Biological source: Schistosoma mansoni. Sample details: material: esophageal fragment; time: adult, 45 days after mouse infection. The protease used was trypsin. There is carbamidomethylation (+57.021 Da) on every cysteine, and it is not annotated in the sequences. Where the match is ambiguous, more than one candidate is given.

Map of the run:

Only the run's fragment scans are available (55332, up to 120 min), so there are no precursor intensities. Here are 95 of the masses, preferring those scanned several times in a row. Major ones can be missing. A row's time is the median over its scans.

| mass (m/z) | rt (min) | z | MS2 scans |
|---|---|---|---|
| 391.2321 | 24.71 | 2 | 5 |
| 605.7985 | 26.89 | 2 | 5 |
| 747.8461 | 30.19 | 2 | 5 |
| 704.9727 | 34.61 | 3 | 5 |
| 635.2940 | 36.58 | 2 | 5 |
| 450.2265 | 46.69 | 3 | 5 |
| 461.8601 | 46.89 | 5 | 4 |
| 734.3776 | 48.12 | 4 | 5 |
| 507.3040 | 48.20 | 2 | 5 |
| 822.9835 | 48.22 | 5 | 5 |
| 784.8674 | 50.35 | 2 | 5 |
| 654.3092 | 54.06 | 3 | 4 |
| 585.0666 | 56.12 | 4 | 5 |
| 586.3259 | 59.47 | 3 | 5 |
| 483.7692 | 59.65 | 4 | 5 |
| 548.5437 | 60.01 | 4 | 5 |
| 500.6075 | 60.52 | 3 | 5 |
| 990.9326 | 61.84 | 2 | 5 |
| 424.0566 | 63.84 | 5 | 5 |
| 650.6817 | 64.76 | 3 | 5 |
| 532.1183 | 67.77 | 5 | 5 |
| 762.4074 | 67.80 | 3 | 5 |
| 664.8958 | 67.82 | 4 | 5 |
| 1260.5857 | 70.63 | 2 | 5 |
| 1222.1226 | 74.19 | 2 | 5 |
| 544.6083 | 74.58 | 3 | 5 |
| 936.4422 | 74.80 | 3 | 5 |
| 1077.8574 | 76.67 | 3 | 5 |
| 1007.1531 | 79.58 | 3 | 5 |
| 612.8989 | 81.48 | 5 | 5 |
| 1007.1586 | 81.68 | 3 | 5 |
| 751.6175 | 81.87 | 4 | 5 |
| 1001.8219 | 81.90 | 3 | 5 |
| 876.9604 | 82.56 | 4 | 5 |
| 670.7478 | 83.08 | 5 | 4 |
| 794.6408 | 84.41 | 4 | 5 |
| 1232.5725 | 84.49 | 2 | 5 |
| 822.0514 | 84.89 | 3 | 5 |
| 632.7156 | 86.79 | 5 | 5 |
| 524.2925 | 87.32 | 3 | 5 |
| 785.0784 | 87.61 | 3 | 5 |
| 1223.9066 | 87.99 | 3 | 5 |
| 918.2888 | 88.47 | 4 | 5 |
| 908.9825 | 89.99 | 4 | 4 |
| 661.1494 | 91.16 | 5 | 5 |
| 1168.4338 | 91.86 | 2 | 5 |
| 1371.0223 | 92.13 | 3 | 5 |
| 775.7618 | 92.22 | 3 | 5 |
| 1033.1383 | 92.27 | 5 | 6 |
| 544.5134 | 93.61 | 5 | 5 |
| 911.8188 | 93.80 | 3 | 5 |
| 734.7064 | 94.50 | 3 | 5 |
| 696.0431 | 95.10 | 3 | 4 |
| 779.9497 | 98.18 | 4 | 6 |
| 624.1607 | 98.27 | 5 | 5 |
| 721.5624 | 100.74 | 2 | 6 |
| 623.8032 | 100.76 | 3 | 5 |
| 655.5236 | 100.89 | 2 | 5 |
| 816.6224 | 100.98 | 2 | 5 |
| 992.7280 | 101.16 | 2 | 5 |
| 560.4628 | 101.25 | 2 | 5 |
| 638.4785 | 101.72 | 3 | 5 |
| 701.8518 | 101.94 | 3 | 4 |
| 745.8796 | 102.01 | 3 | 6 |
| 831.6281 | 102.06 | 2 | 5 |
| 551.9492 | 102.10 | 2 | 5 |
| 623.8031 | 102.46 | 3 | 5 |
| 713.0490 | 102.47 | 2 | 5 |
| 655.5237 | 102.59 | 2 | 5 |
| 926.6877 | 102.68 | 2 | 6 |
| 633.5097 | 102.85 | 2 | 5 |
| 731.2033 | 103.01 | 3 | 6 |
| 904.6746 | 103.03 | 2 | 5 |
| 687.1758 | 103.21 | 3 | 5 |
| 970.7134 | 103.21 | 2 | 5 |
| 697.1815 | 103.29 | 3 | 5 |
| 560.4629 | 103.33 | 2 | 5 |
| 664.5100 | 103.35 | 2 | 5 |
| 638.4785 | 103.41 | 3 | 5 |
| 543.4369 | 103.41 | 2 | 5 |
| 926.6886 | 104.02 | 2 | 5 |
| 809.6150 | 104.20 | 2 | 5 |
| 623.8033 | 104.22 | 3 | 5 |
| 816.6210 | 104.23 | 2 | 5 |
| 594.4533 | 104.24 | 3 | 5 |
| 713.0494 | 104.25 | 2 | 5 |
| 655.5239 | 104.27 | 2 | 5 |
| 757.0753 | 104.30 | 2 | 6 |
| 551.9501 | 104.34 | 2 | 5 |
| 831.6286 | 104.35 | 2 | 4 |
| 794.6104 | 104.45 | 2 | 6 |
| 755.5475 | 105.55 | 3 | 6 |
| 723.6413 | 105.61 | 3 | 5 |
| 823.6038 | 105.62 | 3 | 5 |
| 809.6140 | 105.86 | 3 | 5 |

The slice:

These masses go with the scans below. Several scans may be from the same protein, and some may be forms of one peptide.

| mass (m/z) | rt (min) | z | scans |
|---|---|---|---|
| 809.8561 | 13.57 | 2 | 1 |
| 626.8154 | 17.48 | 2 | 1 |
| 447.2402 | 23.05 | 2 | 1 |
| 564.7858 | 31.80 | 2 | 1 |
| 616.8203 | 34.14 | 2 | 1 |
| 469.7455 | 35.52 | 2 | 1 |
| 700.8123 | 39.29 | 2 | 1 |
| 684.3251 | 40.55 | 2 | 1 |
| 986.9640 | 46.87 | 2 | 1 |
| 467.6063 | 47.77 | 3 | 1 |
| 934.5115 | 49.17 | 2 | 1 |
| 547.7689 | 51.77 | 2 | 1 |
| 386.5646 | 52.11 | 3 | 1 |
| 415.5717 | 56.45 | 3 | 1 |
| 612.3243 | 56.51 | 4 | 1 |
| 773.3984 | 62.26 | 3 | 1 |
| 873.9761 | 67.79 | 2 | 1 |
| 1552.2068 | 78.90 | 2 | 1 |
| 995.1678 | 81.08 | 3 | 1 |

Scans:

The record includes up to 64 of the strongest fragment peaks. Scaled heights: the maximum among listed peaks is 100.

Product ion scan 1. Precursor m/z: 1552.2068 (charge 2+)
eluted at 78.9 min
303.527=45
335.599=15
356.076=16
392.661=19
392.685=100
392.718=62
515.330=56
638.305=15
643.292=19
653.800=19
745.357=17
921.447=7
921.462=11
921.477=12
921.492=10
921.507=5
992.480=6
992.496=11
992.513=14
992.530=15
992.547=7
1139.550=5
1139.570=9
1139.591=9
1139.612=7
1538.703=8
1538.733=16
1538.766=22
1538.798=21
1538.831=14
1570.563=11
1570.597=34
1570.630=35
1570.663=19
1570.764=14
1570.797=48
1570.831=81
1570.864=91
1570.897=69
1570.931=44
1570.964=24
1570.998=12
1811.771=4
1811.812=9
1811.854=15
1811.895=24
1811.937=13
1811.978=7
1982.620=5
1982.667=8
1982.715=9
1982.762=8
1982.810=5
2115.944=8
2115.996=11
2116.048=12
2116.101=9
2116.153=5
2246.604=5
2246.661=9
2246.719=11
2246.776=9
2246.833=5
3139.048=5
What it could be:
- QSTPSCTCLAWSADGQTLFAGFSDNLIR | 60%
Ions assigned: 515.330 y4, 921.477 y8, 992.513 y9, 1139.591 y10, 1538.798 y14, 1811.895 y17

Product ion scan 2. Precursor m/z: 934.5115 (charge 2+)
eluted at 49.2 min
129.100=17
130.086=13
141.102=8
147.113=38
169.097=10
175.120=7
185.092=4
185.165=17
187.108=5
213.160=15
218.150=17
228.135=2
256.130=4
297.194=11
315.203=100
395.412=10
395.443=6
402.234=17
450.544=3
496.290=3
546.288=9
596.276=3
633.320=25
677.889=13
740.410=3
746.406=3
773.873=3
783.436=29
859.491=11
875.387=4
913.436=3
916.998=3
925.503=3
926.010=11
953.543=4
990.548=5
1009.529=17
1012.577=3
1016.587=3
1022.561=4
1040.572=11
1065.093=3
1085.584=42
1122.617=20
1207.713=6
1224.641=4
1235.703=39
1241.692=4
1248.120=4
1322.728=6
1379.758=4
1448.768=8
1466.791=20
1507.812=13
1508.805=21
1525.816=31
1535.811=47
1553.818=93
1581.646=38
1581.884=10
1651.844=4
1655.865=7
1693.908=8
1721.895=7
What it could be:
- VLADDLRPELISGSSPAK | 99%
Ions assigned: 147.113 y1, 218.150 y2, 315.203 y3, 402.234 y4, 546.288 y6, 633.320 y7, 746.406 y8, 859.491 y9, 1085.584 y11, 1241.692 y12, 677.889 y13(2+), 1655.865 y16, 213.160 b2, 783.436 b7, 1009.529 b9, 1122.617 b10, 1235.703 b11, 1322.728 b12, 1379.758 b13, 1466.791 b14, 1553.818 b15, 1721.895 b17, 130.086 y1-NH3, 297.194 y3-H2O, 1448.768 b14-H2O, 1535.811 b15-H2O, 185.165 a2, 1207.713 a11, 1525.816 a15, 1693.908 a17, 925.503 precursor-H2O(2+), 141.102 int. PA-CO, 169.097 int. PA, 185.092 int. SP, 256.130 int. SPA, 496.290 int. LRPE

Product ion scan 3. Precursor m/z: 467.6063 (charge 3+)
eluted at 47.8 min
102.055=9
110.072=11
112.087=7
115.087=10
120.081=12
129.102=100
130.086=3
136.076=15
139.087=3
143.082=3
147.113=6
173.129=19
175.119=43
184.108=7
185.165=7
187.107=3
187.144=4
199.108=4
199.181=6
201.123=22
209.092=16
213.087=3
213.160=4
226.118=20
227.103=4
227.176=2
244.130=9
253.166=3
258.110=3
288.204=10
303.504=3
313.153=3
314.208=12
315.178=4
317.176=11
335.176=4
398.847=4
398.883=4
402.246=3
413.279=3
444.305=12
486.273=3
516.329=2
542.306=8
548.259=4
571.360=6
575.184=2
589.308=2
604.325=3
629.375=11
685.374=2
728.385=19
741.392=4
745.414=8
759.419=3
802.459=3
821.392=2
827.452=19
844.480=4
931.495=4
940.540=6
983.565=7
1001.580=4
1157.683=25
What it could be:
- DKSLIVWDLRR | 98%
Ions assigned: 175.119 y1, 444.305 y3, 745.414 y5, 844.480 y6, 1157.683 y9, 244.130 b2, 542.306 y4-NH3, 728.385 y5-NH3, 827.452 y6-NH3, 940.540 y7-NH3, 226.118 b2-H2O, 227.103 b2-NH3, 313.153 b3-H2O, 314.208 int. SLI, 413.279 int. SLIV, 112.087 immonium R-NH3

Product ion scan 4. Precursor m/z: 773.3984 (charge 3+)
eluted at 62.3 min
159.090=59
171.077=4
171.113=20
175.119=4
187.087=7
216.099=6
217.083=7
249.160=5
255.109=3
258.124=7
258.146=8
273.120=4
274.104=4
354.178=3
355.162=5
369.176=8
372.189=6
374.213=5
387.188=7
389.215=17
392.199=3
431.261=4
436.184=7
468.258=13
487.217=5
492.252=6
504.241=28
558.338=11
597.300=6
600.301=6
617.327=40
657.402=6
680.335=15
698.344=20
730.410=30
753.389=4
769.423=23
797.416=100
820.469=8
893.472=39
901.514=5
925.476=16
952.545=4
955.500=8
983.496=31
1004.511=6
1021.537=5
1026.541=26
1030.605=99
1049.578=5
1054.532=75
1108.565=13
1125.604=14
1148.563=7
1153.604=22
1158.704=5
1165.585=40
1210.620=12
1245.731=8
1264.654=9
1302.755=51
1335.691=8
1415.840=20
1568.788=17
What it could be:
- RVPDETVWAVGSQYILDNQK | 99%
Ions assigned: 389.215 y3, 504.241 y4, 617.327 y5, 730.410 y6, 893.472 y7, 1021.537 y8, 1108.565 y9, 1165.585 y10, 1264.654 y11, 1335.691 y12, 468.258 b4, 597.300 b5, 698.344 b6, 797.416 b7, 983.496 b8, 492.252 b8(2+), 1054.532 b9, 1153.604 b10, 1210.620 b11, 258.146 y2-NH3, 372.189 y3-NH3, 487.217 y4-NH3, 600.301 y5-NH3, 1004.511 y8-NH3, 1148.563 y10-NH3, 680.335 b6-H2O, 769.423 a7, 955.500 a8, 1026.541 a9, 1125.604 a10, 171.113 int. AV, 216.099 int. SQ, 255.109 int. GSQ-H2O, 258.124 int. WA, 273.120 int. GSQ, 436.184 int. GSQY, 159.090 immonium W

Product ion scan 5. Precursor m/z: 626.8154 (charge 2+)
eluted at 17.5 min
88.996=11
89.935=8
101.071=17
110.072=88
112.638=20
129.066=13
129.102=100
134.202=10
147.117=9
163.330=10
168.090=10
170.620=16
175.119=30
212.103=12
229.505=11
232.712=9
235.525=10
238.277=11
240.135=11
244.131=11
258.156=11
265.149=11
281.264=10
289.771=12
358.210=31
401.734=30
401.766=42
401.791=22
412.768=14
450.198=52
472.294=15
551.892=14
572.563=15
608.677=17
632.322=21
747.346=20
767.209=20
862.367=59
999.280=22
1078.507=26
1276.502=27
What it could be: none found

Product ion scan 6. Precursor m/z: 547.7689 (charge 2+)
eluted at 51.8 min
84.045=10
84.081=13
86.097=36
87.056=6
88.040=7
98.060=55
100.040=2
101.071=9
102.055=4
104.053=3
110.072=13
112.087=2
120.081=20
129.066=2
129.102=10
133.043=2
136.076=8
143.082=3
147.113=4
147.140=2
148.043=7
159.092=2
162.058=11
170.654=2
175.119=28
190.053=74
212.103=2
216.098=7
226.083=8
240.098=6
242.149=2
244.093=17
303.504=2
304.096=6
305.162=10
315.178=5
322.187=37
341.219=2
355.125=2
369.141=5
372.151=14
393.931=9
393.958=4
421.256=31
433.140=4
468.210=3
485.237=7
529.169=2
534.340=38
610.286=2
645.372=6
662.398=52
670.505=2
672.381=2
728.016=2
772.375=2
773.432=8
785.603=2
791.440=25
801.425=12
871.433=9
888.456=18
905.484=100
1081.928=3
What it could be:
- (+42.01)-M(+15.99)NEQLVFR | 99%
Ions assigned: 175.119 y1, 322.187 y2, 421.256 y3, 534.340 y4, 662.398 y5, 791.440 y6, 905.484 y7, 190.053 b1, 304.096 b2, 433.140 b3, 305.162 y2-NH3, 645.372 y5-NH3, 773.432 y6-H2O, 888.456 y7-NH3, 240.098 b2-CH4SO, 369.141 b3-CH4SO, 610.286 b5-CH4SO, 162.058 a1, 216.098 int. NE-CO, 226.083 int. NE-H2O, 242.149 int. QL, 244.093 int. NE, 341.219 int. QLV, 372.151 int. NEQ, 485.237 int. NEQL, 84.045 immonium E-H2O, 86.097 immonium L/I, 87.056 immonium N, 101.071 immonium Q, 102.055 immonium E, 104.053 immonium M, 112.087 immonium R-NH3, 120.081 immonium F

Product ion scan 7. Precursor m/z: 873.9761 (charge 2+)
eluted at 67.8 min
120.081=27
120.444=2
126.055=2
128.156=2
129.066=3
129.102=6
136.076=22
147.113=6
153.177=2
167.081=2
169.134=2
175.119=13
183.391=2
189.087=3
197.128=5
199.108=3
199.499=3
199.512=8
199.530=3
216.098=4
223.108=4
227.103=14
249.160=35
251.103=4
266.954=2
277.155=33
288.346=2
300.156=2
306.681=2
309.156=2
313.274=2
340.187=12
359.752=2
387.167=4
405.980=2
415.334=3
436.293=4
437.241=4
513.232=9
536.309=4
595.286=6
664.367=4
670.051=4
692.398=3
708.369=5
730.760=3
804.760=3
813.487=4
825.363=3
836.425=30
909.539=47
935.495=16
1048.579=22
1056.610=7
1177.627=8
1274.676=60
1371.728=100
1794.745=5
What it could be:
- LYVPPELVQIYQER | 99%
Ions assigned: 175.119 y1, 595.286 y4, 708.369 y5, 836.425 y6, 935.495 y7, 1048.579 y8, 1177.627 y9, 1274.676 y10, 1371.728 y11, 277.155 b2, 249.160 a2, 169.134 int. VP-CO, 197.128 int. VP, 199.108 int. PE-CO, 227.103 int. PE, 340.187 int. PEL, 437.241 int. PPEL, 536.309 int. PPELV, 664.367 int. PPELVQ, 136.076 immonium Y

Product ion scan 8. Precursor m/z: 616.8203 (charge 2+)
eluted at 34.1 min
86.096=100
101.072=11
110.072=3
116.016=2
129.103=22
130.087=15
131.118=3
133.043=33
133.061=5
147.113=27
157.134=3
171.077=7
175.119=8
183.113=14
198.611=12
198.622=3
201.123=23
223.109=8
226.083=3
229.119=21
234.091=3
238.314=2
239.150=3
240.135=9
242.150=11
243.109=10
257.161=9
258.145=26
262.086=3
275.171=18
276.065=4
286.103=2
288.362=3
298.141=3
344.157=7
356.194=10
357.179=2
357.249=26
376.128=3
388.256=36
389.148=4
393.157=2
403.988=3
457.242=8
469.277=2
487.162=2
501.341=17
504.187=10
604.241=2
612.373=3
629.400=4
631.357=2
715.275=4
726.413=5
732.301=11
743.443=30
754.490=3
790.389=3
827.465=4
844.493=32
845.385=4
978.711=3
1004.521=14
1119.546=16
What it could be:
- LDCTNQILQK | 99%
Ions assigned: 147.113 y1, 275.171 y2, 388.256 y3, 501.341 y4, 629.400 y5, 743.443 y6, 844.493 y7, 1004.521 y8, 1119.546 y9, 229.119 b2, 389.148 b3, 604.241 b5, 732.301 b6, 845.385 b7, 129.103 y1-H2O, 130.087 y1-NH3, 257.161 y2-H2O, 258.145 y2-NH3, 612.373 y5-NH3, 726.413 y6-NH3, 827.465 y7-NH3, 715.275 b6-NH3, 201.123 a2, 234.091 int. CT-CO, 242.150 int. QI, 243.109 int. NQ, 262.086 int. CT, 276.065 int. DC, 344.157 int. TNQ, 356.194 int. NQI, 376.128 int. CTN, 457.242 int. TNQI, 469.277 int. NQIL, 504.187 int. CTNQ, 86.096 immonium L/I, 101.072 immonium Q, 133.043 immonium C(cam)

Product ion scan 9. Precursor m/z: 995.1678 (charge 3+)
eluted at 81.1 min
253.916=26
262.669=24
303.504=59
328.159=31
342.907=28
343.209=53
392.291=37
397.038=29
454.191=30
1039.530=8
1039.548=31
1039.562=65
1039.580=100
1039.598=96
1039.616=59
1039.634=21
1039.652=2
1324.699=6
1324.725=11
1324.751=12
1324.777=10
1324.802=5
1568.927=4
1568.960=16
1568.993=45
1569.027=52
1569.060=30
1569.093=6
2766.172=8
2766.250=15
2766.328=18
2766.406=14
What it could be: unassigned

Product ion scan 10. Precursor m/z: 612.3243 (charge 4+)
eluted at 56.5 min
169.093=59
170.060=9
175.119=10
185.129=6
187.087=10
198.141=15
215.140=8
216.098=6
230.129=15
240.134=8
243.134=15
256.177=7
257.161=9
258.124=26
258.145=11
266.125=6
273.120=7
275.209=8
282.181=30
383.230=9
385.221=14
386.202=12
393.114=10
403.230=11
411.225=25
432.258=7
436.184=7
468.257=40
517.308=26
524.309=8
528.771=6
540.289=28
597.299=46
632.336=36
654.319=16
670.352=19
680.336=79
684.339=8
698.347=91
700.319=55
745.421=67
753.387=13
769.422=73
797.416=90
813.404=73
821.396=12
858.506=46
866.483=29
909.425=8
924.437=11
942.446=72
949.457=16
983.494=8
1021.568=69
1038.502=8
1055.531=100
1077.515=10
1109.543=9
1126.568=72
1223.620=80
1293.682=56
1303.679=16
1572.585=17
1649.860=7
Relative to scan 4, the neutral mass is about 128.09 Da heavier. The peaks in common include that scan's b4, b5, b6, b7 and b8. Shifted by that mass: that scan's y3 to 517.308 (y4 here), y4 to 632.336 (y5 here), y5 to 745.421 (y6 here), y6 to 858.506 (y7 here), y7 to 1021.568 (y8 here).
What it could be:
- RVPDETVWAVGSQYILDNQKK | 99%
Ions assigned: 275.209 y2, 517.308 y4, 632.336 y5, 745.421 y6, 858.506 y7, 1021.568 y8, 1293.682 y11, 1649.860 y14, 256.177 b2, 468.257 b4, 597.299 b5, 698.347 b6, 797.416 b7, 983.494 b8, 680.336 b6-H2O, 670.352 a6, 769.422 a7, 273.120 int. GSQ, 436.184 int. GSQY

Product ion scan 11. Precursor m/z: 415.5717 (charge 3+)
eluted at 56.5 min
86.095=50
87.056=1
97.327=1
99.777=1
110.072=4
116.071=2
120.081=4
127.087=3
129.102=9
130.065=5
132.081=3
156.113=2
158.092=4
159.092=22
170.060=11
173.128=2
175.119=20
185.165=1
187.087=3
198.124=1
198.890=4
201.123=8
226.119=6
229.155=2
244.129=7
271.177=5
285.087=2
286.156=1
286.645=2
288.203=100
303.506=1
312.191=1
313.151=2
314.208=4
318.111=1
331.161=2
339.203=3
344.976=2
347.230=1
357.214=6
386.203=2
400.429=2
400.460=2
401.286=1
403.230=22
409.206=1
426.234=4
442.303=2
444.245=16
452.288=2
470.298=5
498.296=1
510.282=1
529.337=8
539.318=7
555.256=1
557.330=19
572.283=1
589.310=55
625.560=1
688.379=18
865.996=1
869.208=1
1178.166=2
Compared with scan 3, the neutral mass is about 156.10 Da lighter. The peaks in common include scan 3's b2 and y1. Shifted by that mass: that scan's y3 to 288.203 (y2 here), y5 to 589.310 (y4 here), y6 to 688.379 (y5 here).
What it could be:
- DKSLIVWDLR | 99%
Ions assigned: 175.119 y1, 288.203 y2, 403.230 y3, 589.310 y4, 688.379 y5, 244.129 b2, 331.161 b3, 444.245 b4, 557.330 b5, 158.092 y1-NH3, 271.177 y2-NH3, 386.203 y3-NH3, 572.283 y4-NH3, 286.156 y4-H2O(2+), 286.645 y4-NH3(2+), 226.119 b2-H2O, 313.151 b3-H2O, 426.234 b4-H2O, 539.318 b5-H2O, 529.337 a5, 173.128 int. SL-CO, 201.123 int. SL, 314.208 int. SLI, 442.303 int. KSLI, 86.095 immonium L/I, 159.092 immonium W

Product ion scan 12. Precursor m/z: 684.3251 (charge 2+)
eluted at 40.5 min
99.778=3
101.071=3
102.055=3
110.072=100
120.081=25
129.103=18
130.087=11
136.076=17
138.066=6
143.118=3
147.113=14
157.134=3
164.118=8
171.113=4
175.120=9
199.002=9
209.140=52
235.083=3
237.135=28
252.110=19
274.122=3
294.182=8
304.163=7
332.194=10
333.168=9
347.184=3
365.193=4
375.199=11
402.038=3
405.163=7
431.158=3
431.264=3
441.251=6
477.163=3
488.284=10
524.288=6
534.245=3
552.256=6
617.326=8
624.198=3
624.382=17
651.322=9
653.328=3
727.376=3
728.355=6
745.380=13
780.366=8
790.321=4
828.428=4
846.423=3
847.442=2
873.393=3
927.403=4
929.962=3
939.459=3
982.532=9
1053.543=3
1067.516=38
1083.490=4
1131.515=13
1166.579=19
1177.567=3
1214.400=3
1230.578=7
What it could be:
- HVNSNVEM(+15.99)FFK | 99%
Ions assigned: 147.113 y1, 294.182 y2, 441.251 y3, 1131.515 y9, 1230.578 y10, 237.135 b2, 552.256 b5, 651.322 b6, 780.366 b7, 927.403 b8, 129.103 y1-H2O, 130.087 y1-NH3, 524.288 y4-CH4SO, 653.328 y5-CH4SO, 1067.516 y9-CH4SO, 1166.579 y10-CH4SO, 333.168 b3-H2O, 534.245 b5-H2O, 209.140 a2, 102.055 immonium E, 110.072 immonium H, 120.081 immonium F
Apparently also in the isolation window: QSYDMQELAER (2+, m/z 685.31): 175.120 y1, 304.163 y2, 375.199 y3, 488.284 y4, 617.326 y5, 745.380 y6

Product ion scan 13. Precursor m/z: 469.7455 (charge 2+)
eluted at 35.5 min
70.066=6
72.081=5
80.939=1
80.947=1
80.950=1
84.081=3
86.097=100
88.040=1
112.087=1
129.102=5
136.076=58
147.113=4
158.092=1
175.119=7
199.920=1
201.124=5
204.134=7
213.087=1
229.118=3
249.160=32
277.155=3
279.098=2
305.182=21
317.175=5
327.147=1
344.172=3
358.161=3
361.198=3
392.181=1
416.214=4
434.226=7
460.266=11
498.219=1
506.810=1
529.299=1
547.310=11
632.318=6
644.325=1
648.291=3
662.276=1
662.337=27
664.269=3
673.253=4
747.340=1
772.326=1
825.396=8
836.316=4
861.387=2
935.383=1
What it could be:
- LYDLETGK | 99%
Ions assigned: 147.113 y1, 204.134 y2, 305.182 y3, 434.226 y4, 547.310 y5, 662.337 y6, 825.396 y7, 277.155 b2, 392.181 b3, 129.102 y1-H2O, 416.214 y4-H2O, 529.299 y5-H2O, 644.325 y6-H2O, 249.160 a2, 201.124 int. DL-CO, 229.118 int. DL, 279.098 int. YD, 358.161 int. DLE, 84.081 immonium K-NH3, 86.097 immonium L/I, 88.040 immonium D, 136.076 immonium Y
Apparently also in the isolation window: LYDRNDGDVWR (3+, m/z 470.23): 175.119 y1, 361.198 y2, 460.266 y3, 632.318 y5, 747.340 y6, 861.387 y7

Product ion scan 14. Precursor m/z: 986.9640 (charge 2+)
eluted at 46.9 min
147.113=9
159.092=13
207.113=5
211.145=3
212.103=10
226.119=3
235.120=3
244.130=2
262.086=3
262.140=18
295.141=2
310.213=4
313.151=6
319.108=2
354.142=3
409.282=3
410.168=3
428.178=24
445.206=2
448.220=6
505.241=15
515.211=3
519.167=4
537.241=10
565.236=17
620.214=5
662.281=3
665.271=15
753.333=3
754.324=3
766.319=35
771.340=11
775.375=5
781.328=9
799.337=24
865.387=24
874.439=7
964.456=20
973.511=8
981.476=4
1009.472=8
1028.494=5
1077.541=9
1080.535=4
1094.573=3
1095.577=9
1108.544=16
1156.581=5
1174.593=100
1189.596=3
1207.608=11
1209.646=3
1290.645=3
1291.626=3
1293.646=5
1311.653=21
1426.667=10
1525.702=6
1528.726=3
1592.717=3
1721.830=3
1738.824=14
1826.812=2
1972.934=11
What it could be:
- FSPNTDHPIVVTCGWDK | 99%
Ions assigned: 147.113 y1, 262.140 y2, 448.220 y3, 505.241 y4, 665.271 y5, 766.319 y6, 865.387 y7, 964.456 y8, 1077.541 y9, 1174.593 y10, 1311.653 y11, 1426.667 y12, 1738.824 y15, 662.281 b6, 799.337 b7, 1009.472 b9, 1108.544 b10, 1207.608 b11, 1525.702 b14, 1826.812 b16, 244.130 y2-H2O, 1156.581 y10-H2O, 1293.646 y11-H2O, 781.328 b7-H2O, 1189.596 b11-H2O, 1290.645 b12-H2O, 1291.626 b12-NH3, 207.113 a2, 771.340 a7, 981.476 a9, 1972.934 precursor, 211.145 int. PI, 212.103 int. PN, 235.120 int. HP, 262.086 int. TC, 295.141 int. PNT-H2O, 310.213 int. PIV, 313.151 int. PNT, 319.108 int. TCG, 354.142 int. TDH, 409.282 int. PIVV, 428.178 int. PNTD, 519.167 int. CGWD, 565.236 int. PNTDH, 159.092 immonium W

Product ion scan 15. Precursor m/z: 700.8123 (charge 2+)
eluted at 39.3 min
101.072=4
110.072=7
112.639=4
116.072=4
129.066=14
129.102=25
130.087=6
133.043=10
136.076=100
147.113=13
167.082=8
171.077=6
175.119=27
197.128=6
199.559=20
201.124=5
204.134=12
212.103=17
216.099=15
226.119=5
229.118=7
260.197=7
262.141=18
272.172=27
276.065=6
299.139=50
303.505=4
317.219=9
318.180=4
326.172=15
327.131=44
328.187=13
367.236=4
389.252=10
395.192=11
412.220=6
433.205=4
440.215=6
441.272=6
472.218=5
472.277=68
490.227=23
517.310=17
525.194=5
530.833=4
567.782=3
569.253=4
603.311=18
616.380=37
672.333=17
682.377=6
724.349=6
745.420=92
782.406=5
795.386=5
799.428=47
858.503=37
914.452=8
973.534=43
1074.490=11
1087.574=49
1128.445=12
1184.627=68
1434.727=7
What it could be:
- YYCDPVLGDNGK | 99%
Ions assigned: 147.113 y1, 204.134 y2, 318.180 y3, 433.205 y4, 490.227 y5, 603.311 y6, 799.428 y8, 914.452 y9, 1074.490 y10, 327.131 b2, 129.102 y1-H2O, 130.087 y1-NH3, 472.218 y5-H2O, 782.406 y8-NH3, 299.139 a2, 367.236 int. PVLG, 133.043 immonium C(cam), 136.076 immonium Y

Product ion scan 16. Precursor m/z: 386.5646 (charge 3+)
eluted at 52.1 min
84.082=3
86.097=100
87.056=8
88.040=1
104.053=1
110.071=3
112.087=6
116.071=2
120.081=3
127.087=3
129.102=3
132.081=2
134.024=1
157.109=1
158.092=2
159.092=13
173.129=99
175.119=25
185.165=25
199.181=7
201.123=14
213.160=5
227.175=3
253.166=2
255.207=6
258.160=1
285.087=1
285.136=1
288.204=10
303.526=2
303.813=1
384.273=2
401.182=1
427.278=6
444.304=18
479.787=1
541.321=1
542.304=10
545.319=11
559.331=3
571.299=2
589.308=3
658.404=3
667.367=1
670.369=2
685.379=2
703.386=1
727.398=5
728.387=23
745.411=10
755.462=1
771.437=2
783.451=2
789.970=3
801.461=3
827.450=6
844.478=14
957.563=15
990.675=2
Against scan 3, the neutral mass is about 243.13 Da lighter. The peaks in common include scan 3's y1, y3, y5 and y6.
What it could be:
- SLIVWDLRR | 99%
Ions assigned: 175.119 y1, 444.304 y3, 559.331 y4, 745.411 y5, 844.478 y6, 957.563 y7, 201.123 b2, 157.109 y1-H2O, 158.092 y1-NH3, 427.278 y3-NH3, 541.321 y4-H2O, 542.304 y4-NH3, 727.398 y5-H2O, 728.387 y5-NH3, 173.129 a2, 185.165 int. IV-CO, 199.181 int. LI-CO, 213.160 int. IV, 227.175 int. LI, 401.182 int. VWD, 571.299 int. WDLR, 86.097 immonium L/I, 88.040 immonium D, 112.087 immonium R-NH3, 159.092 immonium W

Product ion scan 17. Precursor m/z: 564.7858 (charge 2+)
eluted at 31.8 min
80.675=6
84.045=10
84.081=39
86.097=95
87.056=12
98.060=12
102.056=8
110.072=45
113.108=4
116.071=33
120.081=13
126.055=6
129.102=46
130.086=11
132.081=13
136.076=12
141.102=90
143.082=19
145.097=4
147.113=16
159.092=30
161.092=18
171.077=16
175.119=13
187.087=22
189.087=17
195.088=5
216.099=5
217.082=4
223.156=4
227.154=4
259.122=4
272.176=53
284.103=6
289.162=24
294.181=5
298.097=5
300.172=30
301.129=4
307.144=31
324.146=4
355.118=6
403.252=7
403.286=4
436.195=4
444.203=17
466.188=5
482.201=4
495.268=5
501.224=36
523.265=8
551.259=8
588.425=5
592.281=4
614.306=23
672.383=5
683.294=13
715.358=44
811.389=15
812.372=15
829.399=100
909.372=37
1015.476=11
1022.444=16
What it could be:
- LWNTLGHCK | 99%
Ions assigned: 147.113 y1, 307.144 y2, 444.203 y3, 501.224 y4, 614.306 y5, 715.358 y6, 829.399 y7, 1015.476 y8, 300.172 b2, 129.102 y1-H2O, 130.086 y1-NH3, 811.389 y7-H2O, 812.372 y7-NH3, 272.176 a2, 195.088 int. GH, 216.099 int. NT, 298.097 int. HC, 301.129 int. WN, 355.118 int. GHC, 84.081 immonium K-NH3, 86.097 immonium L/I, 87.056 immonium N, 110.072 immonium H, 159.092 immonium W

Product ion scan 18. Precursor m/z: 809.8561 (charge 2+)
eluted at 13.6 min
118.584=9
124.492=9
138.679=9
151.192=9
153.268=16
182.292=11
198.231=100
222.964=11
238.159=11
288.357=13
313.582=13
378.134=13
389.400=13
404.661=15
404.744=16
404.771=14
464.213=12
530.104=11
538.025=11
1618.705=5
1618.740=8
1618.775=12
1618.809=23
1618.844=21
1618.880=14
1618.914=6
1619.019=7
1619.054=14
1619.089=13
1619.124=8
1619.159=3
What it could be: unknown

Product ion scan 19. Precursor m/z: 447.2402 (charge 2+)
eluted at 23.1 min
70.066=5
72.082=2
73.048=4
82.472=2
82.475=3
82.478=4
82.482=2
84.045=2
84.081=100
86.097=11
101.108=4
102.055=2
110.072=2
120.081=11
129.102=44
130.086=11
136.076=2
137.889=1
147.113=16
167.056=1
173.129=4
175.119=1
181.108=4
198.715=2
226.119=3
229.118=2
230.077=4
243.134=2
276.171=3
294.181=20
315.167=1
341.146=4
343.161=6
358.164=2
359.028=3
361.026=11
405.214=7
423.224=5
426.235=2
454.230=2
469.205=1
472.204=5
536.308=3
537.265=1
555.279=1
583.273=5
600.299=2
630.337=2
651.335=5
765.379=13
What it could be:
- KNDIEFK | 99%
Ions assigned: 147.113 y1, 294.181 y2, 423.224 y3, 536.308 y4, 651.335 y5, 765.379 y6, 600.299 b5, 129.102 y1-H2O, 130.086 y1-NH3, 276.171 y2-H2O, 405.214 y3-H2O, 226.119 b2-NH3, 341.146 b3-NH3, 454.230 b4-NH3, 583.273 b5-NH3, 101.108 a1, 343.161 int. NDI, 358.164 int. DIE, 472.204 int. NDIE, 84.045 immonium E-H2O, 84.081 immonium K-NH3, 86.097 immonium L/I, 102.055 immonium E, 120.081 immonium F

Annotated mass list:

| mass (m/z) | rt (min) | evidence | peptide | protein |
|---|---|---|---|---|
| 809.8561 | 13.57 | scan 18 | no label | - |
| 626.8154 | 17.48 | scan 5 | no label | - |
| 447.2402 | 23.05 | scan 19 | KNDIEFK | Voltage-dependent anion-selective channel protein 1 (G4VN15) |
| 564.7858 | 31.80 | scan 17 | LWNTLGHCK | Small ribosomal subunit protein RACK1 (Q8T6T3) |
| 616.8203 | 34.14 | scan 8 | LDCTNQILQK | Voltage-dependent anion-selective channel protein 1 (G4VN15) |
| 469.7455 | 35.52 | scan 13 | LYDLETGK | Small ribosomal subunit protein RACK1 (Q8T6T3) |
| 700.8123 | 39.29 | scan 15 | YYCDPVLGDNGK | Pyridoxal kinase (G4LYD4) |
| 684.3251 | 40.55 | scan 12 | HVNSNVEM(+15.99)FFK | Voltage-dependent anion-selective channel protein 1 (G4VN15) |
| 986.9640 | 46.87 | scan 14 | FSPNTDHPIVVTCGWDK | Small ribosomal subunit protein RACK1 (Q8T6T3) |
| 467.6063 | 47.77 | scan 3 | DKSLIVWDLRR | Small ribosomal subunit protein RACK1 (Q8T6T3) |
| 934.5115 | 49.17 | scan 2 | VLADDLRPELISGSSPAK | Small ribosomal subunit protein RACK1 (Q8T6T3) |
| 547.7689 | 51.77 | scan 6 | (+42.01)-M(+15.99)NEQLVFR | Small ribosomal subunit protein RACK1 (Q8T6T3) |
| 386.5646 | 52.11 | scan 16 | SLIVWDLRR | Small ribosomal subunit protein RACK1 (Q8T6T3) |
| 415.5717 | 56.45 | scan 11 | DKSLIVWDLR | Small ribosomal subunit protein RACK1 (Q8T6T3) |
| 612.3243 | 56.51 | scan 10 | RVPDETVWAVGSQYILDNQKK | Voltage-dependent anion-selective channel protein 1 (G4VN15) |
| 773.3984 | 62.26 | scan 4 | RVPDETVWAVGSQYILDNQK | Voltage-dependent anion-selective channel protein 1 (G4VN15) |
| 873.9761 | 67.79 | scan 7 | LYVPPELVQIYQER | Pyridoxal kinase (G4LYD4) |
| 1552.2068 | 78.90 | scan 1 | QSTPSCTCLAWSADGQTLFAGFSDNLIR (uncertain) | Small ribosomal subunit protein RACK1 (Q8T6T3), if the peptide is right |
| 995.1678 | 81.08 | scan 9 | no label | - |

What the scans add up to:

- Scans 2, 3, 6, 11, 13, 14, 16 and 17: 8 peptides of Small ribosomal subunit protein RACK1 (Q8T6T3). These scans cover residues 1-8, 37-47, 89-96, 131-139, 156-172 and 265-282 of its 315 residues. Scan 1 may belong here too.
- Scans 4, 8, 10, 12 and 19: 5 peptides of Voltage-dependent anion-selective channel protein 1 (G4VN15). These scans cover residues 34-40, 120-130, 155-164 and 211-231 of its 280 residues.
- Scans 7 and 15: 2 peptides of Pyridoxal kinase (PK, G4LYD4). These scans cover residues 115-140 of its 340 residues.